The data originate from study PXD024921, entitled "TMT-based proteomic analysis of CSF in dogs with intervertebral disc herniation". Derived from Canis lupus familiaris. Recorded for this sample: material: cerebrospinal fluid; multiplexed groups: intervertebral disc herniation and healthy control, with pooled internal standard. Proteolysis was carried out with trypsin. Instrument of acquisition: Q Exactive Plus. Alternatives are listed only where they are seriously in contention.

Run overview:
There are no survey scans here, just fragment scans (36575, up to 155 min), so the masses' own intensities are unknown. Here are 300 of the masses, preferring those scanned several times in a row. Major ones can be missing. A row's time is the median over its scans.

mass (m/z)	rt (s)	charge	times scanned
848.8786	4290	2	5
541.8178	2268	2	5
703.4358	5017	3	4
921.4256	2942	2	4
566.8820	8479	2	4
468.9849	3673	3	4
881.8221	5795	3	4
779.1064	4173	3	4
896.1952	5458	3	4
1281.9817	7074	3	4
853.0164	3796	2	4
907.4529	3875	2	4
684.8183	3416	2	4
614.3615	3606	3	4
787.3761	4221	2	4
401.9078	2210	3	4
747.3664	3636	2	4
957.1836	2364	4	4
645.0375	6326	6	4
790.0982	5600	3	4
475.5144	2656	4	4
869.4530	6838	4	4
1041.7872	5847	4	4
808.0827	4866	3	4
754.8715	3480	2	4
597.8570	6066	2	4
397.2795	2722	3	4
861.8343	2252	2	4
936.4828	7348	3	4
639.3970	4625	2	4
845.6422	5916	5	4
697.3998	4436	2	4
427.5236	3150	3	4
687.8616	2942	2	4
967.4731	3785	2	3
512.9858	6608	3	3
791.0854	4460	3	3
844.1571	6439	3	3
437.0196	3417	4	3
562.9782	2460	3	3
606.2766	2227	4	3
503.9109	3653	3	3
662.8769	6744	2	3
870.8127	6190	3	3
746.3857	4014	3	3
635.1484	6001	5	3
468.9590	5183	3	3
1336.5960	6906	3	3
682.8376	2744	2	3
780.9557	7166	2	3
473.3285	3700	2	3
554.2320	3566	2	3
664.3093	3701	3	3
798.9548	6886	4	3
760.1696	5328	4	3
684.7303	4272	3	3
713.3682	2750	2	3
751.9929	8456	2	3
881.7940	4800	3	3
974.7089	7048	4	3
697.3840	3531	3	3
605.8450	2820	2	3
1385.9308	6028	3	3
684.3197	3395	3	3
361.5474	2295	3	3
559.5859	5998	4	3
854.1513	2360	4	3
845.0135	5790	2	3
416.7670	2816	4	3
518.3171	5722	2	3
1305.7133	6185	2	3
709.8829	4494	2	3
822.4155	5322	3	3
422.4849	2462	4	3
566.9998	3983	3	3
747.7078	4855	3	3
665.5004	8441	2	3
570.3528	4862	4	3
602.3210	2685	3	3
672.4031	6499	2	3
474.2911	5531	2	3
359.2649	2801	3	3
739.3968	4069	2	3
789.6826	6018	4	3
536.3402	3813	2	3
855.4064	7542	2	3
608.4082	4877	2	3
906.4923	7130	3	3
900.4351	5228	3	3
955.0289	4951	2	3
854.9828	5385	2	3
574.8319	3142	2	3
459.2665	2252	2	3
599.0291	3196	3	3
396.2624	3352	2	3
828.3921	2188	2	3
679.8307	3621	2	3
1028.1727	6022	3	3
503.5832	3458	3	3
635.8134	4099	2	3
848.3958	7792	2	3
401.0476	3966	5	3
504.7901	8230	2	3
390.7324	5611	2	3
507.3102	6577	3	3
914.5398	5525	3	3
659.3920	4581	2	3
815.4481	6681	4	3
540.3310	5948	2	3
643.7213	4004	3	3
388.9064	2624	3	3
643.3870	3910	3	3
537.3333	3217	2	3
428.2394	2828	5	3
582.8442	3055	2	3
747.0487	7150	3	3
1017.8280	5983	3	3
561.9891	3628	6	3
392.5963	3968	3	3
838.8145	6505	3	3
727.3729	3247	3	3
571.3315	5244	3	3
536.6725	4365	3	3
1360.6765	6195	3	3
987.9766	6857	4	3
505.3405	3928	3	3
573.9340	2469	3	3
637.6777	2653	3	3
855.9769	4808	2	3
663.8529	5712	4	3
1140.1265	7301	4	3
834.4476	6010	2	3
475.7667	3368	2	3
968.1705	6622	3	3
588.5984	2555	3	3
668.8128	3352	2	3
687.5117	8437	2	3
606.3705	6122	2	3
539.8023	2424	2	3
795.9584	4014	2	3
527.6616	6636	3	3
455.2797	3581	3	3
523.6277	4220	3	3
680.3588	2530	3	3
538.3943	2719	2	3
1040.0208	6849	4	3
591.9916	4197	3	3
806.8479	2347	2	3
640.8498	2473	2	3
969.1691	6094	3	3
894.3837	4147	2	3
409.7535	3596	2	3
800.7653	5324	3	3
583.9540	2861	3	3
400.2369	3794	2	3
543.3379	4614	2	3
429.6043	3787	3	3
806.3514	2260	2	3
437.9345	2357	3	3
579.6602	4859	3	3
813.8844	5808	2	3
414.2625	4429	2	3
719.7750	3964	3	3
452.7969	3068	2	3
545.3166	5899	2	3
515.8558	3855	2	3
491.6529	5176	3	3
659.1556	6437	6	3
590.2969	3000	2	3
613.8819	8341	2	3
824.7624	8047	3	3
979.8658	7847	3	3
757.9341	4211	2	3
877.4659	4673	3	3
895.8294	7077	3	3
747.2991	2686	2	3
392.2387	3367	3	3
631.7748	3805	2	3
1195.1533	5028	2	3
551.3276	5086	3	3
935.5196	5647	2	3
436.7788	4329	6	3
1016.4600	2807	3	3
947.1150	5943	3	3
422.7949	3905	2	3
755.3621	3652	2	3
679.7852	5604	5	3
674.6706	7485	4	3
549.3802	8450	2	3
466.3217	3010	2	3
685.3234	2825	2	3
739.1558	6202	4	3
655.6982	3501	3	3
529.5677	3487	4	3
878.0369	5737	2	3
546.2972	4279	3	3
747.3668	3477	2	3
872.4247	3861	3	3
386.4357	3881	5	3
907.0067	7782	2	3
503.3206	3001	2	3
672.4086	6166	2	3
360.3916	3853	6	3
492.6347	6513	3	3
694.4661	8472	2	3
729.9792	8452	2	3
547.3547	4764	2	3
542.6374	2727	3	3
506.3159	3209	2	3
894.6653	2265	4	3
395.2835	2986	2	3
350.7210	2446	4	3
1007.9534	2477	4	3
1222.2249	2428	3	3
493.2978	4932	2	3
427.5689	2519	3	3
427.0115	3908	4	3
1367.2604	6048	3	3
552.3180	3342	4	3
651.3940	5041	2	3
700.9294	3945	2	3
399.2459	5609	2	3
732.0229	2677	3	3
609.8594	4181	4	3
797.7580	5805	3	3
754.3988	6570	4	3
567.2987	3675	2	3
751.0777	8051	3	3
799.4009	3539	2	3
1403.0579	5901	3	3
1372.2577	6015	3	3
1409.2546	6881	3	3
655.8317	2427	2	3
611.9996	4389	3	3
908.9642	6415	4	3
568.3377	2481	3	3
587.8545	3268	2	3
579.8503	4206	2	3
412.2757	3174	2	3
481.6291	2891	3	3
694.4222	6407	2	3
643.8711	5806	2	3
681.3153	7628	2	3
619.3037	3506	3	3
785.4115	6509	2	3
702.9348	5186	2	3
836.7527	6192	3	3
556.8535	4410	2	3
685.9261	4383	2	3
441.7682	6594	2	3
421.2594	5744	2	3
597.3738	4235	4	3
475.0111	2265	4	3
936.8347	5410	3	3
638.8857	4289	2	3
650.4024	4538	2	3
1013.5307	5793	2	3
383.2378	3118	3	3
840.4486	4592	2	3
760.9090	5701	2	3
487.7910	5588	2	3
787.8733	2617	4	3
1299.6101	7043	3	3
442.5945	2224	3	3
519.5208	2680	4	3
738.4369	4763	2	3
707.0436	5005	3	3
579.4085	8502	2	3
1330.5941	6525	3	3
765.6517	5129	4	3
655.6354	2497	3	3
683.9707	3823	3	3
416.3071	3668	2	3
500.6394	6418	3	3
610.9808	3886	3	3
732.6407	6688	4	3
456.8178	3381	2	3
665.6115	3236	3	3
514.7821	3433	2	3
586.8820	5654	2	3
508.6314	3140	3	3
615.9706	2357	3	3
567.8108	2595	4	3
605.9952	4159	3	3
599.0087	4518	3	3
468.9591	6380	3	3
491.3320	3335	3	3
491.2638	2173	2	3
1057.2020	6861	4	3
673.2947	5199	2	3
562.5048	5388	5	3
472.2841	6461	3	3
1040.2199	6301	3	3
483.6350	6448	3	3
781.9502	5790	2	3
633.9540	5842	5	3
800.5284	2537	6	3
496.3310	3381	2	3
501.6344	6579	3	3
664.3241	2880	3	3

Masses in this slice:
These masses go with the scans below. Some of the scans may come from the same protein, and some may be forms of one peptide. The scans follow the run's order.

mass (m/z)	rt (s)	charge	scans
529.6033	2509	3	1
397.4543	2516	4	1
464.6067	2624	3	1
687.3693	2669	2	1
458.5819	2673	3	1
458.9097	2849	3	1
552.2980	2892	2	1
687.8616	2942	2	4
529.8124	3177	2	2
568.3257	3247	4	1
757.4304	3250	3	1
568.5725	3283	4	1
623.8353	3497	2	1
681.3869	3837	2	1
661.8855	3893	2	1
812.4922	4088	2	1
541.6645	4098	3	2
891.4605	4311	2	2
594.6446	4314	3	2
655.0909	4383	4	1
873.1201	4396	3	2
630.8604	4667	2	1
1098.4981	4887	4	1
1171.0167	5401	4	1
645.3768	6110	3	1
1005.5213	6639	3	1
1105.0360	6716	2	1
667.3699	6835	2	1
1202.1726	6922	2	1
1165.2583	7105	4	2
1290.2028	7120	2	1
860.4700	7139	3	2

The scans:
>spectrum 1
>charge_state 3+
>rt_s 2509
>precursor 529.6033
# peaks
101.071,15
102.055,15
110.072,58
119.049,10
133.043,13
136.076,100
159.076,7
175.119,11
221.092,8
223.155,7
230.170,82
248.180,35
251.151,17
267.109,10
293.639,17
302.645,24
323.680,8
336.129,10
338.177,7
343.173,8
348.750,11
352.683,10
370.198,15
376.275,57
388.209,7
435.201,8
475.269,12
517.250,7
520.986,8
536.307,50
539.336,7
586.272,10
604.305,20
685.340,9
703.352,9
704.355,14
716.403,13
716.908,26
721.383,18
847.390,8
Annotated peaks: y1 +K[TMT6plex] at 376.275, y2 +C[Carbamidomethyl] at 536.307, y4 +GQ at 721.383, b2 +HL at 251.151, b3 +H at 388.209, b4 +E at 517.250, b5(2+) +S at 302.645, b6 +V at 703.352, y4-NH3 at 704.355, y4-NH3(2+) at 352.683, b3-H2O at 370.198, b5-H2O at 586.272, b5-H2O(2+) at 293.639, b6-H2O at 685.340, b6-H2O(2+) at 343.173, a2 at 223.155, internal YG at 221.092, internal HE at 267.109, immonium Q at 101.071, immonium E at 102.055, immonium H at 110.072, immonium C(cam) at 133.043, immonium Y at 136.076, intact tag at 230.170
Putative peptide: HLHESVYGQC[Carbamidomethyl]K[TMT6plex] (prob. 0.99)
Protein: Histidine-rich glycoprotein (FETUB, A0A8C0NY37)

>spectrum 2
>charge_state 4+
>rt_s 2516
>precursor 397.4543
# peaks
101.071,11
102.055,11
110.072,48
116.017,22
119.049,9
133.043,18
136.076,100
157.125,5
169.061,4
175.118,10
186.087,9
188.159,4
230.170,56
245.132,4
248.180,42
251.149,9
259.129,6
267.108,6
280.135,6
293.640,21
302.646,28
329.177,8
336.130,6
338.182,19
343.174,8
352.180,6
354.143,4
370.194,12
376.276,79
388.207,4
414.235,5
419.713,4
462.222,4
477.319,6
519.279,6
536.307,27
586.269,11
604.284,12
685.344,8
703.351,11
Same neutral mass as scan 1, at another charge and at about the same time. The peaks in common include that scan's b2, b3, b5(2+), b6, y1 and y2.
Annotated peaks: y1 +K[TMT6plex] at 376.276, y2 +C[Carbamidomethyl] at 536.307, b2 +HL at 251.149, b3 +H at 388.207, b4(2+) +E at 259.129, b5 +S at 604.284, b5(2+) at 302.646, b6 +V at 703.351, b6(2+) at 352.180, b8(2+) +YG at 462.222, y2-NH3 at 519.279, b3-H2O at 370.194, b5-H2O at 586.269, b5-H2O(2+) at 293.640, b6-H2O at 685.344, b6-H2O(2+) at 343.174, internal GQ at 186.087, internal HE at 267.108, internal HES-H2O at 336.130, internal HES at 354.143, immonium Q at 101.071, immonium E at 102.055, immonium H at 110.072, immonium C(cam) at 133.043, immonium Y at 136.076, intact tag at 230.170
Putative peptide: HLHESVYGQC[Carbamidomethyl]K[TMT6plex] (prob. 0.99)
Protein: Histidine-rich glycoprotein (FETUB, A0A8C0NY37)

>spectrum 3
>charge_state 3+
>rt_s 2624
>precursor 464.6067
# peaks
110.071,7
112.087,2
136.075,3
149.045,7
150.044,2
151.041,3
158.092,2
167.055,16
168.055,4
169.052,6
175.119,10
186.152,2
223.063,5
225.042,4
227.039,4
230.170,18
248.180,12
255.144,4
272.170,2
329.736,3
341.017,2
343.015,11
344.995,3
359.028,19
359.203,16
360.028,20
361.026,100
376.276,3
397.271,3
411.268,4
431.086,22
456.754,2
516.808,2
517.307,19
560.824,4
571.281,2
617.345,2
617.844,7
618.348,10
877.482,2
Annotated peaks: y1 +R at 175.119, y2 +P at 272.170, y3 +S at 359.203, y5 +PD at 571.281, b2(2+) +[TMT6plex]-AK[TMT6plex] at 329.736, b3(2+) +Y at 411.268, b5(2+) +PD at 517.307, b6(2+) +S at 560.824, y1-NH3 at 158.092, y2-NH3 at 255.144, immonium R-NH3 at 112.087, immonium Y at 136.075, intact tag at 230.170
Putative peptide: [TMT6plex]-AK[TMT6plex]YPDSPR (prob. 0.99)
Protein: Beta-1,4-glucuronyltransferase 1 (B4GAT1, A0A8C0SGA3)

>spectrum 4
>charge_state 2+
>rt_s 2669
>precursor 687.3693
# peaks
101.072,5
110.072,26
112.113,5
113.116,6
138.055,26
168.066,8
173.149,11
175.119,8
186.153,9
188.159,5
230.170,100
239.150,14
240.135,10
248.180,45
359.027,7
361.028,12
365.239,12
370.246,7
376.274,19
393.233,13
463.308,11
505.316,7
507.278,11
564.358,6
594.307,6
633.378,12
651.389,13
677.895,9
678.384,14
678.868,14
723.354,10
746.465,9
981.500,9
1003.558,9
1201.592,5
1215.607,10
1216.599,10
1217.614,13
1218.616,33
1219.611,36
Annotated peaks: y1 +K[TMT6plex] at 376.274, y2 +S at 463.308, y3 +T at 564.358, y4 +S at 651.389, y7 +NSE at 981.500, b1 +[TMT6plex]-Y at 393.233, b2 +N at 507.278, b3 +S at 594.307, b4 +E at 723.354, y4-H2O at 633.378, a1 at 365.239, precursor-NH3(2+) at 678.868, intact tag at 230.170
Putative peptide: [TMT6plex]-YNSESTSK[TMT6plex] (prob. 0.99)
Protein: Histidine-rich glycoprotein (FETUB, A0A8C0NY37)

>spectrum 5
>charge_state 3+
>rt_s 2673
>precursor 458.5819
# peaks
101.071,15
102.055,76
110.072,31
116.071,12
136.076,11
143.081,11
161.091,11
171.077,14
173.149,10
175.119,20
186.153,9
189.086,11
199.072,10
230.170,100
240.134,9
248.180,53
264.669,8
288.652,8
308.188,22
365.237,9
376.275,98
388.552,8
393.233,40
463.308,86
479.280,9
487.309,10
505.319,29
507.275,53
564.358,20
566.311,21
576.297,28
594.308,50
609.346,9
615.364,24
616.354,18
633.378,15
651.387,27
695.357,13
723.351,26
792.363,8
Same neutral mass as scan 4, in a different charge state and at about the same time. Recurring here: scan 4's b1, b2, b3, b4, y1, y2, y3 and y4.
Annotated peaks: y1 +K[TMT6plex] at 376.275, y2 +S at 463.308, y3 +T at 564.358, y4 +S at 651.387, b1 +[TMT6plex]-Y at 393.233, b2 +N at 507.275, b3 +S at 594.308, b4 +E at 723.351, y4-H2O at 633.378, b3-H2O at 576.297, a1 at 365.237, a2 at 479.280, a3 at 566.311, a4 at 695.357, internal ST-CO at 161.091, internal ST-H2O at 171.077, internal ST at 189.086, immonium E at 102.055, immonium Y at 136.076, intact tag at 230.170
Putative peptide: [TMT6plex]-YNSESTSK[TMT6plex] (prob. 0.99)
Protein: Histidine-rich glycoprotein (FETUB, A0A8C0NY37)

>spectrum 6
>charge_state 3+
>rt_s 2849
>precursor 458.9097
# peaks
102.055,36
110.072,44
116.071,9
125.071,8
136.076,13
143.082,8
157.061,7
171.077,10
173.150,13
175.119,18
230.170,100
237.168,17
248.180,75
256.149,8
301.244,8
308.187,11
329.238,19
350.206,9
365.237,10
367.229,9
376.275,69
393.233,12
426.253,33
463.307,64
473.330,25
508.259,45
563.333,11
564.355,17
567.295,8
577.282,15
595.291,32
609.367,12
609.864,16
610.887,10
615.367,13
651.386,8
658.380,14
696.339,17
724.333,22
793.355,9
Against scan 4, this peptide measures about 0.98 Da heavier. The peaks in common include that scan's b1, y1, y2, y3 and y4. Moved by the same mass: scan 4's b2 to 508.259, b3 to 595.291, b4 to 724.333.
Annotated peaks: y1 +K[TMT6plex] at 376.275, y2 +S at 463.307, y3 +T at 564.355, y4 +S at 651.386, b1 +[TMT6plex]-Y at 393.233, b2 +N[Deamidated] at 508.259, b3 +S at 595.291, b4 +E at 724.333, b3-H2O at 577.282, b5-H2O at 793.355, a1 at 365.237, a3 at 567.295, a4 at 696.339, immonium E at 102.055, immonium Y at 136.076, intact tag at 230.170
Putative peptide: [TMT6plex]-YN[Deamidated]SESTSK[TMT6plex] (prob. 0.99)
Protein: Histidine-rich glycoprotein (FETUB, A0A8C0NY37)

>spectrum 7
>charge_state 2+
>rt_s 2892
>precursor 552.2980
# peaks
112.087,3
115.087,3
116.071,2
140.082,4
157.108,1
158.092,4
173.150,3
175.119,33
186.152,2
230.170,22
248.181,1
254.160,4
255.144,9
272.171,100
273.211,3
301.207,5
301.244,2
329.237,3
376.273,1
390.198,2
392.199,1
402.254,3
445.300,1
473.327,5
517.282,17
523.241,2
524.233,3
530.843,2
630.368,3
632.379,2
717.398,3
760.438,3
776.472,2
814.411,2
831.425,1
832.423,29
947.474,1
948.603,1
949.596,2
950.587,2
Annotated peaks: y1 +R at 175.119, y2 +P at 272.171, b1 +[TMT6plex]-A at 301.207, b2 +T at 402.254, b3 +D at 517.282, b4 +L at 630.368, b5 +S at 717.398, b6 +D at 832.423, y1-H2O at 157.108, y1-NH3 at 158.092, y2-H2O at 254.160, y2-NH3 at 255.144, b6-H2O at 814.411, a1 at 273.211, immonium R-NH3 at 112.087, intact tag at 230.170
Putative peptide: [TMT6plex]-ATDLSDPR (prob. 0.99)
Protein: Histidine-rich glycoprotein (FETUB, A0A8C0NY37)

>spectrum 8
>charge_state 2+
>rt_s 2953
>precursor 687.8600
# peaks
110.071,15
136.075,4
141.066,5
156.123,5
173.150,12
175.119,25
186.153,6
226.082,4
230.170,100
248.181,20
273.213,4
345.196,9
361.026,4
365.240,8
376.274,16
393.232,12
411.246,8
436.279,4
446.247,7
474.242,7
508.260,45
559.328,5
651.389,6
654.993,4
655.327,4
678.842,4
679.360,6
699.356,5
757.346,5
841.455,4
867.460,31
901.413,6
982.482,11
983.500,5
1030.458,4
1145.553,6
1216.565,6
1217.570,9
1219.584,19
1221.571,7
Same neutral mass as scan 6, at another charge, but 2 min later. The peaks in common include scan 6's b1, b2, y1 and y4.
Annotated peaks: y1 +K[TMT6plex] at 376.274, y4 +STS at 651.389, y6 +SE at 867.460, y7 +N[Deamidated] at 982.482, b1 +[TMT6plex]-Y at 393.232, b2 +N[Deamidated] at 508.260, a1 at 365.240, immonium Y at 136.075, intact tag at 230.170
Putative peptide: [TMT6plex]-YN[Deamidated]SESTSK[TMT6plex] (prob. 0.98)
Protein: Histidine-rich glycoprotein (FETUB, A0A8C0NY37)

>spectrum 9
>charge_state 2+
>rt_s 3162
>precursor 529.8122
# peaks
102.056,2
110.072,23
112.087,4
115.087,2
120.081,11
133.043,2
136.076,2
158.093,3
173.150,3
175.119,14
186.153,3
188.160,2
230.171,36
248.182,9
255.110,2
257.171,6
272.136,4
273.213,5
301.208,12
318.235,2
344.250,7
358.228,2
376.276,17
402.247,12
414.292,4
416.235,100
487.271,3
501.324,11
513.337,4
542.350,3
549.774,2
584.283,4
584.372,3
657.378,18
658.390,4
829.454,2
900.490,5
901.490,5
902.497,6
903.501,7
Annotated peaks: y1 +R at 175.119, y3 +IN at 402.247, b1 +[TMT6plex]-A at 301.208, b2 +L at 414.292, b3 +Q at 542.350, b4 +D at 657.378, y1-NH3 at 158.093, y2-NH3 at 272.136, a1 at 273.213, immonium R-NH3 at 112.087, intact tag at 230.171
Putative peptide: [TMT6plex]-ALQDINR (prob. 0.95)
Protein: Histidine-rich glycoprotein (FETUB, A0A8C0NY37)

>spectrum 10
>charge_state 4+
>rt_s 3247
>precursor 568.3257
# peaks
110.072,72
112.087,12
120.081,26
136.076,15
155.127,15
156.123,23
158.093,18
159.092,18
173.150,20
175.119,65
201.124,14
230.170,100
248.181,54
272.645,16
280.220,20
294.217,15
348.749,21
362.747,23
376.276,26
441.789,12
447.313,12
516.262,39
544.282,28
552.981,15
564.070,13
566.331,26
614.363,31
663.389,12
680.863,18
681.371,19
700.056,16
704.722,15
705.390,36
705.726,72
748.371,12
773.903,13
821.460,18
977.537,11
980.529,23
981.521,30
Annotated peaks: y1 +R at 175.119, y6 at 614.363, y8(2+) +C[Carbamidomethyl]K[TMT6plex] at 566.331, y10(2+) +ND at 680.863, y11(2+) +W at 773.903, b1(2+) +[TMT6plex]-K[TMT6plex] at 294.217, b2(2+) +H at 362.747, b7(3+) at 552.981, y1-NH3 at 158.093, precursor-NH3(4+) at 564.070, immonium H at 110.072, immonium R-NH3 at 112.087, immonium W at 159.092, intact tag at 230.170, y10(2+) iso1 at 681.371
Putative peptide: [TMT6plex]-K[TMT6plex]HWNDC[Carbamidomethyl]K[TMT6plex]PALSAR (prob. 0.99)
Protein: Histidine-rich glycoprotein (FETUB, A0A8C0NY37)

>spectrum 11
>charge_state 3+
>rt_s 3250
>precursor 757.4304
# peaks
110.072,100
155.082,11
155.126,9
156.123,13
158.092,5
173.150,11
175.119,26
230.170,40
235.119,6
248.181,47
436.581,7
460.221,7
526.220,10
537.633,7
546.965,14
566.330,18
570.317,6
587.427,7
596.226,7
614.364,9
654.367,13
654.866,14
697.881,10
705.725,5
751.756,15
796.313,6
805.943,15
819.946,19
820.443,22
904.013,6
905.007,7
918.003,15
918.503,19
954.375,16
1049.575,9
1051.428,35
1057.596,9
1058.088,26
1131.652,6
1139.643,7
The same neutral mass as scan 10, at another charge and at about the same time. Shared peaks include scan 10's y1, y6 and y8(2+).
Annotated peaks: y1 +R at 175.119, y6 at 614.364, y8 +C[Carbamidomethyl]K[TMT6plex] at 1131.652, y8(2+) at 566.330, b1 +[TMT6plex]-K[TMT6plex] at 587.427, b5 at 1139.643, b5(2+) at 570.317, y1-NH3 at 158.092, b9-H2O(2+) at 904.013, precursor-NH3(3+) at 751.756, immonium H at 110.072, intact tag at 230.170
Putative peptide: [TMT6plex]-K[TMT6plex]HWNDC[Carbamidomethyl]K[TMT6plex]PALSAR (prob. 0.90)
Protein: Histidine-rich glycoprotein (FETUB, A0A8C0NY37)

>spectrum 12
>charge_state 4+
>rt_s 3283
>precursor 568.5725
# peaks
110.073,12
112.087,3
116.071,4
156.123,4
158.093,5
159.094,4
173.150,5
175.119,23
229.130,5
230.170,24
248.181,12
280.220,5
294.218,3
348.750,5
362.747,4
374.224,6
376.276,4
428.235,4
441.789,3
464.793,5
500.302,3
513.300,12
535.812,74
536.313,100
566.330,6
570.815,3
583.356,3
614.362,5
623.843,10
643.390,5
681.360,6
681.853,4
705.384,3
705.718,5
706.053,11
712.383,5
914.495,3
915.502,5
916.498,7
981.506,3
Against scan 10, the neutral mass is about 0.99 Da heavier. Shared peaks include that scan's b1(2+), b2(2+), y1, y6 and y8(2+). Moved by the same mass, divided by the ion's charge: scan 10's y10(2+) to 681.360.
Annotated peaks: y1 +R at 175.119, y6 at 614.362, y8(2+) +C[Carbamidomethyl]K[TMT6plex] at 566.330, y9(2+) +D at 623.843, y10(2+) +N[Deamidated] at 681.360, b1(2+) +[TMT6plex]-K[TMT6plex] at 294.218, b2(2+) +H at 362.747, b4(2+) +WN[Deamidated] at 513.300, b5(2+) +D at 570.815, y1-NH3 at 158.093, y2-NH3 at 229.130, immonium H at 110.073, immonium R-NH3 at 112.087, immonium W at 159.094, intact tag at 230.170
Putative peptide: [TMT6plex]-K[TMT6plex]HWN[Deamidated]DC[Carbamidomethyl]K[TMT6plex]PALSAR (prob. 0.98)
Protein: Histidine-rich glycoprotein (FETUB, A0A8C0NY37)

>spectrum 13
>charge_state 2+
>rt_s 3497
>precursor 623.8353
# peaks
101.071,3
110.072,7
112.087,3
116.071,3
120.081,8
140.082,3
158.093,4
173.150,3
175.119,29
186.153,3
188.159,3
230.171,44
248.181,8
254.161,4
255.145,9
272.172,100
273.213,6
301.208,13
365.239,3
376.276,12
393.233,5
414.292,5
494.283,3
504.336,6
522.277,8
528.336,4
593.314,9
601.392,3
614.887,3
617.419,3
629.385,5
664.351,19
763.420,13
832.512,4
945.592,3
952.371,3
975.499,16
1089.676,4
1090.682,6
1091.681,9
Annotated peaks: y1 +R at 175.119, y2 +P at 272.172, b1 +[TMT6plex]-Y at 393.233, b2 +E at 522.277, b3 +A at 593.314, b4 +A at 664.351, b5 +V at 763.420, b7 +PD at 975.499, y1-NH3 at 158.093, y2-H2O at 254.161, y2-NH3 at 255.145, a1 at 365.239, a2 at 494.283, immonium R-NH3 at 112.087, intact tag at 230.171
Putative peptide: [TMT6plex]-YEAAVPDPR (prob. 0.99)
Protein: Beta-1,4-glucuronyltransferase 1 (B4GAT1, A0A8C0SGA3)
Likely co-fragmented peptide: [TMT6plex]-AINTIQK[TMT6plex] [z=2] - y1 at 376.276, b2 at 414.292, y2 at 504.336, b3 at 528.336, y3 at 617.419, b4 at 629.385, y5 at 832.512, y6 at 945.592

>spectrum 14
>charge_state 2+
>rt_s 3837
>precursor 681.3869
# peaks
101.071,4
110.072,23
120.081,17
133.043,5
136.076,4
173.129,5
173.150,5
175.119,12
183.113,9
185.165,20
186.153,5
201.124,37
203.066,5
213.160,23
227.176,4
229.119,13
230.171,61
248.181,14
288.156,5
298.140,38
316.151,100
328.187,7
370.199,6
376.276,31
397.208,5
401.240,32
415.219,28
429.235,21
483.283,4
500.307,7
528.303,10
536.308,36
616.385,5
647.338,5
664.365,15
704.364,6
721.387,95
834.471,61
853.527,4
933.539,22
Annotated peaks: y1 +K[TMT6plex] at 376.276, y2 +C[Carbamidomethyl] at 536.308, y3 +Q at 664.365, y4 +G at 721.387, y5 +I at 834.471, y6 +V at 933.539, b2 +LS at 201.124, b3 +D at 316.151, b4 +I at 429.235, b5 +V at 528.303, y3-NH3 at 647.338, y4-NH3 at 704.364, b2-H2O at 183.113, b3-H2O at 298.140, a2 at 173.129, a3 at 288.156, a4 at 401.240, a5 at 500.307, internal IV-CO at 185.165, internal SD at 203.066, internal IV at 213.160, internal DI at 229.119, internal DIV at 328.187, internal SDIV at 415.219, immonium Q at 101.071, immonium C(cam) at 133.043, intact tag at 230.171
Putative peptide: LSDIVIGQC[Carbamidomethyl]K[TMT6plex] (prob. 0.99)
Protein: Histidine-rich glycoprotein (FETUB, A0A8C0NY37)

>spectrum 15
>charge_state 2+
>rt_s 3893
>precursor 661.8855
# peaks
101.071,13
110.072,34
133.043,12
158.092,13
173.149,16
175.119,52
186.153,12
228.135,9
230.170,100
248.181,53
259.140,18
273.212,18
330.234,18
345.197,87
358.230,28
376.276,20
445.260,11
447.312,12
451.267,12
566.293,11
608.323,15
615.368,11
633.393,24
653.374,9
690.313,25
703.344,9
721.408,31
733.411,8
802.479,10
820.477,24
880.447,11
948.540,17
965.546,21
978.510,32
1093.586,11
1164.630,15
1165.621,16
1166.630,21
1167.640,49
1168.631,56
Annotated peaks: y1 +R at 175.119, y7 at 802.479, y8 +Y at 965.546, b1 +[TMT6plex]-Q at 358.230, b3 +YS at 608.323, b4 +L at 721.408, b5 +V at 820.477, b6 +Q at 948.540, y1-NH3 at 158.092, y2-NH3 at 259.140, a1 at 330.234, precursor-NH3(2+) at 653.374, immonium Q at 101.071, intact tag at 230.170
Putative peptide: [TMT6plex]-QYSLVQVTR (prob. 0.99)
Protein: Histidine-rich glycoprotein (FETUB, A0A8C0NY37)

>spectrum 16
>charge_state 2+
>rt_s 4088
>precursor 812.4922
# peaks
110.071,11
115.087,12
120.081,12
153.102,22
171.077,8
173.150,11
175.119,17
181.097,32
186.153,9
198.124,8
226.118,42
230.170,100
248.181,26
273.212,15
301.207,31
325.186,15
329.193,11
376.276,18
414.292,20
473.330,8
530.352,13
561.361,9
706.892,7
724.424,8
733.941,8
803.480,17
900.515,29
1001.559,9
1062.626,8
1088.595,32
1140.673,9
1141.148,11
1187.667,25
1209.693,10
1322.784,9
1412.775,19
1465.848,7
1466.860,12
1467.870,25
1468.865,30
Annotated peaks: y1 +R at 175.119, y3 +PG at 329.193, y7 at 1062.626, y8 +F at 1209.693, y9 +L at 1322.784, b1 +[TMT6plex]-A at 301.207, b2 +L at 414.292, b3 +F at 561.361, b4 +Y at 724.424, a1 at 273.212, precursor-NH3(2+) at 803.480, immonium F at 120.081, intact tag at 230.170
Putative peptide: [TMT6plex]-ALFYVNK[TMT6plex]PGR via the M+1 peak (prob. 0.99)
Protein: Histidine-rich glycoprotein (FETUB, A0A8C0NY37)

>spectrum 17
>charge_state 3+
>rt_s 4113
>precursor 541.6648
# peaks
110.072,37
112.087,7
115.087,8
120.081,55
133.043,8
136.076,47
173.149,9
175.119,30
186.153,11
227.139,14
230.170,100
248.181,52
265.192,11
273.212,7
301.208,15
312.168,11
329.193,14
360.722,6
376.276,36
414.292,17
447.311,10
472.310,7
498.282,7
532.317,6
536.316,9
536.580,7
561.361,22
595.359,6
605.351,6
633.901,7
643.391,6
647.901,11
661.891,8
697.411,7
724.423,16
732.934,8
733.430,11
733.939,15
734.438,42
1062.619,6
Annotated peaks: y1 +R at 175.119, y3 +PG at 329.193, y7 at 1062.619, y8(2+) +F at 605.351, y9(2+) +L at 661.891, b1 +[TMT6plex]-A at 301.208, b2 +L at 414.292, b3 +F at 561.361, b4 +Y at 724.423, b7(2+) +VNK[TMT6plex] at 647.901, y3-NH3 at 312.168, a1 at 273.212, internal YVNK[TMT6plex] at 734.438, immonium R-NH3 at 112.087, immonium F at 120.081, immonium Y at 136.076, intact tag at 230.170
Putative peptide: [TMT6plex]-ALFYVNK[TMT6plex]PGR (prob. 0.99)
Protein: Histidine-rich glycoprotein (FETUB, A0A8C0NY37)

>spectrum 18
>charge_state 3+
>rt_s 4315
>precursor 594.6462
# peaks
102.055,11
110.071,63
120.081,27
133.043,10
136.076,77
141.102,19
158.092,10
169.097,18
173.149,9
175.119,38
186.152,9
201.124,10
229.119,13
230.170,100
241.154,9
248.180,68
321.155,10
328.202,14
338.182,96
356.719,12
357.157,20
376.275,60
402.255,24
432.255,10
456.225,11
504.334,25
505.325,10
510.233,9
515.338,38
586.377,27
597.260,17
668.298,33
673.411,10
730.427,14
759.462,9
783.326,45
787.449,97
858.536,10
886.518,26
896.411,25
Annotated peaks: y1 +R at 175.119, y2 +Y at 338.182, y4 +GD at 510.233, y5 +S at 597.260, y6 +A at 668.298, y7 +D at 783.326, y8 +L at 896.411, b2 +[TMT6plex]-TA at 402.255, b3 +L at 515.338, b4 +A at 586.377, b5 +S at 673.411, b6 +G at 730.427, b7 +G at 787.449, b8 +V at 886.518, y1-NH3 at 158.092, y2-NH3 at 321.155, internal LD-CO at 201.124, internal LD at 229.119, immonium Y at 136.076, intact tag at 230.170
Putative peptide: [TMT6plex]-TALASGGVLDASGDYR (prob. 0.99)
Protein: Beta-1,4-glucuronyltransferase 1 (B4GAT1, A0A8C0SGA3)

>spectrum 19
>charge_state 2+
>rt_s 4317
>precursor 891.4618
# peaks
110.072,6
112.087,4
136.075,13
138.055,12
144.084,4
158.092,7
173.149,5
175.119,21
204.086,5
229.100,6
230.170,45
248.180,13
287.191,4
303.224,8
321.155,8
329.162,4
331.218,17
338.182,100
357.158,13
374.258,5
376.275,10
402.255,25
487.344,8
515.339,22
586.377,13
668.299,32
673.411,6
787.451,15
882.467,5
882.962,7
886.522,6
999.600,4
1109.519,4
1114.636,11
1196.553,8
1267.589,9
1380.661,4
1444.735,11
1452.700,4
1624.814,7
Same neutral mass as scan 18, at another charge and at about the same time. Recurring here: that scan's b3, b4, b5, b7, b8, y1, y2 and y6.
Annotated peaks: y1 +R at 175.119, y2 +Y at 338.182, y6 at 668.299, y11 at 1109.519, y12 +S at 1196.553, y13 +A at 1267.589, b1 +[TMT6plex]-T at 331.218, b2 +A at 402.255, b3 +L at 515.339, b4 +A at 586.377, b5 +S at 673.411, b7 +GG at 787.451, b8 +V at 886.522, b9 +L at 999.600, b10 +D at 1114.636, b14 at 1444.735, y1-NH3 at 158.092, y2-NH3 at 321.155, a1 at 303.224, a2 at 374.258, a3 at 487.344, precursor-H2O(2+) at 882.467, immonium R-NH3 at 112.087, immonium Y at 136.075, intact tag at 230.170, precursor-H2O(2+) iso1 at 882.962
Putative peptide: [TMT6plex]-TALASGGVLDASGDYR (prob. 0.99)
Protein: Beta-1,4-glucuronyltransferase 1 (B4GAT1, A0A8C0SGA3)

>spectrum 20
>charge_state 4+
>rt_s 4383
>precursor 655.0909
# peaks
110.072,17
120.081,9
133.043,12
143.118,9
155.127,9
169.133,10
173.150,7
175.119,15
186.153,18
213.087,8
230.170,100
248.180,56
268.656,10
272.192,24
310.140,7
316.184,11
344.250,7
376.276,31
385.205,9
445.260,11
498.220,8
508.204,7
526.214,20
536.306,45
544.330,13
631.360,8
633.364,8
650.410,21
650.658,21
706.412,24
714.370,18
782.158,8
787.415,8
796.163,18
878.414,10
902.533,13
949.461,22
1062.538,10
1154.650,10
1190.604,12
Annotated peaks: y1 +K[TMT6plex] at 376.276, y2 +C[Carbamidomethyl] at 536.306, y2(2+) at 268.656, y4 +GI at 706.412, y6 +PV at 902.533, y11(2+) at 714.370, b2 +[TMT6plex]-SQ at 445.260, b3 +V at 544.330, b4 +S at 631.360, b7 +SC[Carbamidomethyl]A at 949.461, b8 +L at 1062.538, b9 +Q at 1190.604, internal PPD at 310.140, internal PPDSE at 526.214, immonium C(cam) at 133.043, intact tag at 230.170
Putative peptide: [TMT6plex]-SQVSSC[Carbamidomethyl]ALQPPDSEPVGIC[Carbamidomethyl]K[TMT6plex] (prob. 0.99)
Protein: a variant or close relative of Histidine-rich glycoprotein (FETUB, A0A8C0NY37)

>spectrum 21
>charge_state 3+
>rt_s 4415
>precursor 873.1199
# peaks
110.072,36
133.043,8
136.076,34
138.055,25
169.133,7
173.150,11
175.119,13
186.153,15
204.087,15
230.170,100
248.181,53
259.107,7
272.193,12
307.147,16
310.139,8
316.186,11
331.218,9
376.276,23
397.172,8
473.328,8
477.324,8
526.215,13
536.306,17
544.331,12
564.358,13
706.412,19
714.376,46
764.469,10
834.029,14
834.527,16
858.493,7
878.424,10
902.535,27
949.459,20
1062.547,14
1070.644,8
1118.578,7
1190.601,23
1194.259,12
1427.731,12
The same neutral mass as scan 20, at another charge. Shared peaks include that scan's b7, b8, b9, y1, y2, y4, y6 and y11(2+).
Annotated peaks: y1 +K[TMT6plex] at 376.276, y2 +C[Carbamidomethyl] at 536.306, y4 +GI at 706.412, y6 +PV at 902.535, y11 at 1427.731, y11(2+) at 714.376, b3 +[TMT6plex]-SQV at 544.331, b6 +SSC[Carbamidomethyl] at 878.424, b7 +A at 949.459, b8 +L at 1062.547, b9 +Q at 1190.601, internal PPD at 310.139, internal PPDS at 397.172, internal PPDSE at 526.215, immonium C(cam) at 133.043, intact tag at 230.170
Putative peptide: [TMT6plex]-SQVSSC[Carbamidomethyl]ALQPPDSEPVGIC[Carbamidomethyl]K[TMT6plex] (prob. 0.90)
Protein: a variant or close relative of Histidine-rich glycoprotein (FETUB, A0A8C0NY37)

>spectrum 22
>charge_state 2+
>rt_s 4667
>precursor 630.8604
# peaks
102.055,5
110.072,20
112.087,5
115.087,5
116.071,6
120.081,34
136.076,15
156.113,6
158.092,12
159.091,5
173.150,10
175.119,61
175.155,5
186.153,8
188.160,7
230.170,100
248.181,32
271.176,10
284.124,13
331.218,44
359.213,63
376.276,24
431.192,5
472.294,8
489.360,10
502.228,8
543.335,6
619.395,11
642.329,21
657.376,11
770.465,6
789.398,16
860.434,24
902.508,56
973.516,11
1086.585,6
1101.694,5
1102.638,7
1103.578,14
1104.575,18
Annotated peaks: y1 +R at 175.119, y5 at 619.395, y8 +PGE at 902.508, b1 +[TMT6plex]-E at 359.213, b4 +PGE at 642.329, b5 +F at 789.398, b6 +A at 860.434, b7 +L at 973.516, y1-NH3 at 158.092, y2-NH3 at 271.176, a1 at 331.218, internal PGE at 284.124, internal PGEF at 431.192, internal PGEFA at 502.228, immonium E at 102.055, immonium R-NH3 at 112.087, immonium F at 120.081, intact tag at 230.170
Putative peptide: [TMT6plex]-EPGEFALLR (prob. 0.99)
Protein: Beta-1,4-glucuronyltransferase 1 (B4GAT1, A0A8C0SGA3)

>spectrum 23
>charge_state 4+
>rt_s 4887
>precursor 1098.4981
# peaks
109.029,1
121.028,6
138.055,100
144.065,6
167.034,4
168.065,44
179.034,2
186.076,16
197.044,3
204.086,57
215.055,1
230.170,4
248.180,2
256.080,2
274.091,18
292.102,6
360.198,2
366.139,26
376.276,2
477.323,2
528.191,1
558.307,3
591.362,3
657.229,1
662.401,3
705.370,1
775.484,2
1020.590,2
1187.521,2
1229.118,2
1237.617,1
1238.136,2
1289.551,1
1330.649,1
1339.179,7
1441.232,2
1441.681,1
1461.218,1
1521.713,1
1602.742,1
Annotated peaks: y1 +K[TMT6plex] at 376.276, y2 +T at 477.323, y3 +N at 591.362, y4 +A at 662.401, y5 +L at 775.484, y8 +SSA at 1020.590, b3 +[TMT6plex]-VND at 558.307, b4 +F at 705.370, ox HexNAc fragment at 138.055, ox HexNAc fragment at 144.065, ox HexNAc-2H2O at 168.065, ox HexNAc-H2O at 186.076, ox HexNAc at 204.086, ox HexHexNAc at 366.139, ox Hex2HexNAc at 528.191, Y0(2+) at 1237.617, Y1(2+) at 1339.179, Y3(2+) at 1521.713, Y4(2+) at 1602.742, intact tag at 230.170
Putative peptide: [TMT6plex]-VNDFNC[Carbamidomethyl]TTSSVSSALANTK[TMT6plex] carrying about 1915 Da of N-glycan of unsettled composition, taking the precursor as the M+2 isotope peak (prob. 0.90)
Protein: Histidine-rich glycoprotein (FETUB, A0A8C0NY37)

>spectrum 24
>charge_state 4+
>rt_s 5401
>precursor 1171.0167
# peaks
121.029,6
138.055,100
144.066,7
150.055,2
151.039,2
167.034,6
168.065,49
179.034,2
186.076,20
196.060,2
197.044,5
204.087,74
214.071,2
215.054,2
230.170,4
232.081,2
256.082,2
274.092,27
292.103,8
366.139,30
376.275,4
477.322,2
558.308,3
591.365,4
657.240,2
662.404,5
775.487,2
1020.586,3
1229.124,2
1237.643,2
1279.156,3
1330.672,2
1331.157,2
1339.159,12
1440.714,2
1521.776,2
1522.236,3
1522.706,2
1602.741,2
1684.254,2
Annotated peaks: y1 +K[TMT6plex] at 376.275, y2 +T at 477.322, y3 +N at 591.365, y4 +A at 662.404, y5 +L at 775.487, y8 +SSA at 1020.586, b3 +[TMT6plex]-VND at 558.308, ox HexNAc fragment at 138.055, ox HexNAc fragment at 144.066, ox HexNAc-2H2O at 168.065, ox HexNAc-H2O at 186.076, ox HexNAc at 204.087, ox NeuAc-H2O at 274.092, ox NeuAc at 292.103, ox HexHexNAc at 366.139, ox HexHexNAcNeuAc at 657.240, Y0(2+) at 1237.643, Y2(2+) at 1440.714, intact tag at 230.170
Putative peptide: [TMT6plex]-VNDFN[Glycan:HexNAc4Hex5NeuAc2]C[Carbamidomethyl]TTSSVSSALANTK[TMT6plex] via the M+2 peak (prob. 0.90)
Protein: Histidine-rich glycoprotein (FETUB, A0A8C0NY37)

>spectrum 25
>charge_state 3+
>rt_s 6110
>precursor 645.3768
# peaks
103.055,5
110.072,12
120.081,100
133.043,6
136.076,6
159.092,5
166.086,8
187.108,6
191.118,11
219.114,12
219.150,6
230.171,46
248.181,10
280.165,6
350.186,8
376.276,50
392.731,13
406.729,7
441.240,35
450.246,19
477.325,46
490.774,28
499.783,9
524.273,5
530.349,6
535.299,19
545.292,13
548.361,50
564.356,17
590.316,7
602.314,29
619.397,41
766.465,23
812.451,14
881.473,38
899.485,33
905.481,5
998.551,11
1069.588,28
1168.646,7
Annotated peaks: y1 +K[TMT6plex] at 376.276, y2 +T at 477.325, y3 +A at 548.361, y4 +A at 619.397, y5 +F at 766.465, b2 +[TMT6plex]-WE at 545.292, b3 +G at 602.314, b5 +PL at 812.451, b6 +S at 899.485, b7 +V at 998.551, b8 +A at 1069.588, b9 +V at 1168.646, y3-H2O at 530.349, b6-H2O at 881.473, internal SV at 187.108, internal FA-CO at 191.118, internal FA at 219.114, immonium F at 120.081, immonium W at 159.092, intact tag at 230.171
Putative peptide: [TMT6plex]-WEGPLSVAVFAATK[TMT6plex] (prob. 0.99)
Protein: Beta-1,4-glucuronyltransferase 1 (B4GAT1, A0A8C0SGA3)

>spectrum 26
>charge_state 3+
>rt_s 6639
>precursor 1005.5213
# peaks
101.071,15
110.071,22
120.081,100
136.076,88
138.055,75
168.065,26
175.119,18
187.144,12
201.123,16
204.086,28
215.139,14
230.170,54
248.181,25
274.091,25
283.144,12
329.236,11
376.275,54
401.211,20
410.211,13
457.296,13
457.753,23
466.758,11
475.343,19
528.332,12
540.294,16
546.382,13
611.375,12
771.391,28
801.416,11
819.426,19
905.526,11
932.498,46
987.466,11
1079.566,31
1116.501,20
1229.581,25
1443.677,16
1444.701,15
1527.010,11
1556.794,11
Annotated peaks: y1 +R at 175.119, y5 at 611.375, y6 +C[Carbamidomethyl] at 771.391, y8 +TD at 987.466, y9 +E at 1116.501, y10 +L at 1229.581, y12 +DV at 1443.677, y13 +L at 1556.794, b2 +[TMT6plex]-QV at 457.296, b3 +A at 528.332, b6 +M[Oxidation]GS at 819.426, b7 +L at 932.498, b8 +F at 1079.566, b6-H2O at 801.416, internal LT-CO at 187.144, internal SL at 201.123, internal LT at 215.139, immonium Q at 101.071, immonium H at 110.071, immonium F at 120.081, immonium Y at 136.076, intact tag at 230.170
Putative peptide: [TMT6plex]-QVAM[Oxidation]GSLFYLTLDVLETDC[Carbamidomethyl]HVLSR via the M+2 peak (prob. 0.98)
Protein: Histidine-rich glycoprotein (FETUB, A0A8C0NY37)

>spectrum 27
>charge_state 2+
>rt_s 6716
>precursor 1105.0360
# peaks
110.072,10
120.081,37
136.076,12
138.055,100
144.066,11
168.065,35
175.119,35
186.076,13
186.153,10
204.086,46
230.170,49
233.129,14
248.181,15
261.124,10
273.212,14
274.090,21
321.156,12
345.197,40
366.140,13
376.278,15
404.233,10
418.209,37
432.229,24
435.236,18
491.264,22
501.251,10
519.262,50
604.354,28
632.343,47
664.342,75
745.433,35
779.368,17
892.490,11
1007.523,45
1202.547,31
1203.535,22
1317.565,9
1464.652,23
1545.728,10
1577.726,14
Annotated peaks: y1 +R at 175.119, y3 +PY at 435.236, y5 +TQ at 664.342, y6 +D at 779.368, y9 +FFE at 1202.547, y10 +D at 1317.565, y11 +F at 1464.652, y12 +L at 1577.726, b1 +[TMT6plex]-D at 345.197, b2 +S at 432.229, b3 +S at 519.262, b4 +I at 632.343, b5 +L at 745.433, b6 +F at 892.490, b7 +D at 1007.523, b11 at 1545.728, y2-NH3 at 321.156, y3-NH3 at 418.209, b3-H2O at 501.251, a2 at 404.233, a3 at 491.264, a4 at 604.354, internal PY-CO at 233.129, internal PY at 261.124, immonium F at 120.081, immonium Y at 136.076, intact tag at 230.170
Putative peptide: [TMT6plex]-DSSILFDFFEDTQPYR (prob. 0.99)
Protein: Histidine-rich glycoprotein (FETUB, A0A8C0NY37)

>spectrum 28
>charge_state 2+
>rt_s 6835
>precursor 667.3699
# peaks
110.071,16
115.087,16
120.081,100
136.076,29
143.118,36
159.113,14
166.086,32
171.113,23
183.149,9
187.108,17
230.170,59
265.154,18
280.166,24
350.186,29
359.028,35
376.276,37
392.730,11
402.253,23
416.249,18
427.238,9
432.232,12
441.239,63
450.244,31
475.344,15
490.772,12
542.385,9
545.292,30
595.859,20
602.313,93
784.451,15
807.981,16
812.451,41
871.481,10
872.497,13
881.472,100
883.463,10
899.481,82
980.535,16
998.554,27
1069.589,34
Against scan 25, this peptide measures about 600.38 Da lighter. The peaks in common include scan 25's b2, b3, b5, b6, b7 and b8. Moved by the same mass: scan 25's y5 to 166.086 (y1 here).
Annotated peaks: y1 +F at 166.086, y2 +V at 265.154, b1 +[TMT6plex]-W at 416.249, b2 +E at 545.292, b3 +G at 602.313, b5 +PL at 812.451, b6 +S at 899.481, b7 +V at 998.554, b8 +A at 1069.589, b6-H2O at 881.472, b7-H2O at 980.535, a5 at 784.451, a6 at 871.481, internal VA-CO at 143.118, internal SV-CO at 159.113, internal VA at 171.113, internal SV at 187.108, immonium F at 120.081, intact tag at 230.170
Putative peptide: [TMT6plex]-WEGPLSVAVF (prob. 0.99)
Protein: Beta-1,4-glucuronyltransferase 1 (B4GAT1, A0A8C0SGA3)

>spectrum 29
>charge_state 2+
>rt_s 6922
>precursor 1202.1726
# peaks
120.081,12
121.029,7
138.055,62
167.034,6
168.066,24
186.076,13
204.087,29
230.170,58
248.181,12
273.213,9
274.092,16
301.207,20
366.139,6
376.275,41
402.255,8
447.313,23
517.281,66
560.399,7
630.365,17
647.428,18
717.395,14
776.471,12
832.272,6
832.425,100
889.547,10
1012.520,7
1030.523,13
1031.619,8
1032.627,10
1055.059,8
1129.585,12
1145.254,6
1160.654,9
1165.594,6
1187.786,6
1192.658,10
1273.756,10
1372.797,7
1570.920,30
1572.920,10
Annotated peaks: y1 +K[TMT6plex] at 376.275, y2 +A at 447.313, y3 +L at 560.399, y4 +S at 647.428, y5 +E at 776.471, y6 +L at 889.547, y10 at 1273.756, y13 +PTV at 1570.920, b1 +[TMT6plex]-A at 301.207, b2 +T at 402.255, b3 +D at 517.281, b4 +L at 630.365, b5 +S at 717.395, b6 +D at 832.425, b8 +PT at 1030.523, b9 +V at 1129.585, b8-H2O at 1012.520, a1 at 273.213, precursor-H2O(2+) at 1192.658, intact tag at 230.170
Putative peptide: [TMT6plex]-ATDLSDPTVLEAALESLAK[TMT6plex] via the M+1 peak (prob. 0.99)
Protein: a variant or close relative of Histidine-rich glycoprotein (FETUB, A0A8C0NY37)

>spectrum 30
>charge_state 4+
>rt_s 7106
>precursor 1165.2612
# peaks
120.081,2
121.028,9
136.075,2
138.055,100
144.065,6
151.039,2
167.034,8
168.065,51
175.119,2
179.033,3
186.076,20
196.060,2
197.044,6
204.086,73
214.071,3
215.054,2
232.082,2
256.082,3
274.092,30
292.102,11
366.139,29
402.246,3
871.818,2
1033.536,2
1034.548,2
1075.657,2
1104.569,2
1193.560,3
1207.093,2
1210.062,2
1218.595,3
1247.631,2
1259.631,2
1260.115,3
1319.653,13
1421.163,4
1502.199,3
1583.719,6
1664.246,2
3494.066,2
Annotated peaks: y1 +R at 175.119, y3 +IN at 402.246, y9 at 1033.536, y10 +A at 1104.569, ox HexNAc fragment at 138.055, ox HexNAc fragment at 144.065, ox HexNAc-2H2O at 168.065, ox HexNAc-H2O at 186.076, ox HexNAc at 204.086, ox HexHexNAc at 366.139, Y1(2+) at 1319.653, Y3(2+) at 1502.199, Y5(2+) at 1664.246, immonium F at 120.081, y9 iso1 at 1034.548
Putative peptide: [TMT6plex]-DC[Carbamidomethyl]NNSGILEVAGFALQDINR, glycosylated (about 2223 Da of glycan, composition uncertain) (prob. 0.90)
Protein: Histidine-rich glycoprotein (FETUB, A0A8C0NY37)

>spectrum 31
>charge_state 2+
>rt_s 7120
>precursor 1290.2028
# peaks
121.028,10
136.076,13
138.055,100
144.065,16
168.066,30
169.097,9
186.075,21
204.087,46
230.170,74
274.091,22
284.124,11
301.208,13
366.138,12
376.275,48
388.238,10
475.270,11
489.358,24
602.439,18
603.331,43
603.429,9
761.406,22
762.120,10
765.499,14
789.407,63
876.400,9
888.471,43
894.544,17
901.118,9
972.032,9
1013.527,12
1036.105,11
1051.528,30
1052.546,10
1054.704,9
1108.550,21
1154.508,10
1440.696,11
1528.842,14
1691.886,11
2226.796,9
Annotated peaks: y1 +K[TMT6plex] at 376.275, y2 +I at 489.358, y3 +L at 602.439, y4 +Y at 765.499, y5 +E at 894.544, y11 at 1528.842, y12 +Y at 1691.886, b1 +[TMT6plex]-A at 301.208, b2 +S at 388.238, b3 +S at 475.270, b4 +Q at 603.331, b5 +W at 789.407, b6 +V at 888.471, b7 +Y at 1051.528, b8 +G at 1108.550, a5 at 761.406, internal PA at 169.097, immonium Y at 136.076, intact tag at 230.170
Putative peptide: [TMT6plex]-ASSQWVYGPAYFVEYLIK[TMT6plex] (prob. 0.99)
Protein: Histidine-rich glycoprotein (FETUB, A0A8C0NY37)

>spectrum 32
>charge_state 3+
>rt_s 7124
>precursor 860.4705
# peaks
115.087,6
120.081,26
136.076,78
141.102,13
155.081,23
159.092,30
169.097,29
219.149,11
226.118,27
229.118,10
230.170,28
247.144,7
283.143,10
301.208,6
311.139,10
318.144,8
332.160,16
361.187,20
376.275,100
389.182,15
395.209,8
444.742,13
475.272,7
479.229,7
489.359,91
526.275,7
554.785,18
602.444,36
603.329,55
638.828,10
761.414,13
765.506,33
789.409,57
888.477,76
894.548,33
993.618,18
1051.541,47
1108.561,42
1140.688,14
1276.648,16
Same neutral mass as scan 31, in a different charge state and at about the same time. Recurring here: scan 31's b6, b7, b8, y1, y2, y3, y4 and y5.
Annotated peaks: y1 +K[TMT6plex] at 376.275, y2 +I at 489.359, y3 +L at 602.444, y4 +Y at 765.506, y5 +E at 894.548, y6 +V at 993.618, y7 +F at 1140.688, b1 +[TMT6plex]-A at 301.208, b3 +SS at 475.272, b4 +Q at 603.329, b5 +W at 789.409, b6 +V at 888.477, b7 +Y at 1051.541, b8 +G at 1108.561, b10 +PA at 1276.648, a5 at 761.414, internal PA-CO at 141.102, internal GP at 155.081, internal PA at 169.097, internal FV-CO at 219.149, internal GPA at 226.118, internal VE at 229.118, internal FV at 247.144, internal YF-CO at 283.143, internal YF at 311.139, internal YGP at 318.144, internal PAY at 332.160, internal YGPA at 389.182, internal PAYF at 479.229, immonium F at 120.081, immonium Y at 136.076, immonium W at 159.092, intact tag at 230.170
Putative peptide: [TMT6plex]-ASSQWVYGPAYFVEYLIK[TMT6plex] (prob. 0.99)
Protein: Histidine-rich glycoprotein (FETUB, A0A8C0NY37)

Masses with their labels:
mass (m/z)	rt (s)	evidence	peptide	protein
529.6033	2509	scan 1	HLHESVYGQC[Carbamidomethyl]K[TMT6plex]	FETUB
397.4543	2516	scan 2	HLHESVYGQC[Carbamidomethyl]K[TMT6plex]	FETUB
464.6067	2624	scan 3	[TMT6plex]-AK[TMT6plex]YPDSPR	B4GAT1
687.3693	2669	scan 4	[TMT6plex]-YNSESTSK[TMT6plex]	FETUB
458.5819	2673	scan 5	[TMT6plex]-YNSESTSK[TMT6plex]	FETUB
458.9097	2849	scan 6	[TMT6plex]-YN[Deamidated]SESTSK[TMT6plex]	FETUB
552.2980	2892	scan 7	[TMT6plex]-ATDLSDPR	FETUB
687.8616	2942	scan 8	[TMT6plex]-YN[Deamidated]SESTSK[TMT6plex]	FETUB
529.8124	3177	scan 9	[TMT6plex]-ALQDINR	FETUB
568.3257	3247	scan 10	[TMT6plex]-K[TMT6plex]HWNDC[Carbamidomethyl]K[TMT6plex]PALSAR	FETUB
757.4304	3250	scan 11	[TMT6plex]-K[TMT6plex]HWNDC[Carbamidomethyl]K[TMT6plex]PALSAR	FETUB
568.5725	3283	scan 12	[TMT6plex]-K[TMT6plex]HWN[Deamidated]DC[Carbamidomethyl]K[TMT6plex]PALSAR	FETUB
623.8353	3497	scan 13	[TMT6plex]-YEAAVPDPR	B4GAT1
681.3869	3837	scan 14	LSDIVIGQC[Carbamidomethyl]K[TMT6plex]	FETUB
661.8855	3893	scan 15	[TMT6plex]-QYSLVQVTR	FETUB
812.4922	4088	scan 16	[TMT6plex]-ALFYVNK[TMT6plex]PGR via the M+1 peak	FETUB
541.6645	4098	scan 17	[TMT6plex]-ALFYVNK[TMT6plex]PGR	FETUB
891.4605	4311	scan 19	[TMT6plex]-TALASGGVLDASGDYR	B4GAT1
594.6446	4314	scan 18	[TMT6plex]-TALASGGVLDASGDYR	B4GAT1
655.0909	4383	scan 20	[TMT6plex]-SQVSSC[Carbamidomethyl]ALQPPDSEPVGIC[Carbamidomethyl]K[TMT6plex]	a variant or close relative of FETUB
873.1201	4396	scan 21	[TMT6plex]-SQVSSC[Carbamidomethyl]ALQPPDSEPVGIC[Carbamidomethyl]K[TMT6plex]	a variant or close relative of FETUB
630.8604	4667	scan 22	[TMT6plex]-EPGEFALLR	B4GAT1
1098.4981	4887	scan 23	[TMT6plex]-VNDFNC[Carbamidomethyl]TTSSVSSALANTK[TMT6plex], glycosylated (about 1915 Da of glycan, composition uncertain), taking the precursor as the M+2 isotope peak	FETUB
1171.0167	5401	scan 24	[TMT6plex]-VNDFN[Glycan:HexNAc4Hex5NeuAc2]C[Carbamidomethyl]TTSSVSSALANTK[TMT6plex] via the M+2 peak	FETUB
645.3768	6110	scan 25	[TMT6plex]-WEGPLSVAVFAATK[TMT6plex]	B4GAT1
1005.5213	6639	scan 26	[TMT6plex]-QVAM[Oxidation]GSLFYLTLDVLETDC[Carbamidomethyl]HVLSR via the M+2 peak	FETUB
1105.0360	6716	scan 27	[TMT6plex]-DSSILFDFFEDTQPYR	FETUB
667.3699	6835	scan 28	[TMT6plex]-WEGPLSVAVF	B4GAT1
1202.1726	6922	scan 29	[TMT6plex]-ATDLSDPTVLEAALESLAK[TMT6plex] via the M+1 peak	a variant or close relative of FETUB
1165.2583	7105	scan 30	[TMT6plex]-DC[Carbamidomethyl]NNSGILEVAGFALQDINR plus an N-glycan near 2223 Da; its composition is open	FETUB
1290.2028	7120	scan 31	[TMT6plex]-ASSQWVYGPAYFVEYLIK[TMT6plex]	FETUB
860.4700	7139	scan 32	[TMT6plex]-ASSQWVYGPAYFVEYLIK[TMT6plex]	FETUB

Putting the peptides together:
- Scans 1, 2, 4, 5, 6, 7, 8, 9, 10, 11, 12, 14, 15, 16, 17, 20, 21, 23, 24, 26, 27, 29, 30, 31 and 32: 15 peptides of Histidine-rich glycoprotein (FETUB, A0A8C0NY37) or of its close relatives.
- Scans 3, 13, 18, 19, 22, 25 and 28: 6 peptides of Beta-1,4-glucuronyltransferase 1 (B4GAT1, A0A8C0SGA3). These scans cover residues 282-297, 333-346, 380-397 and 623-630 of its 632 residues.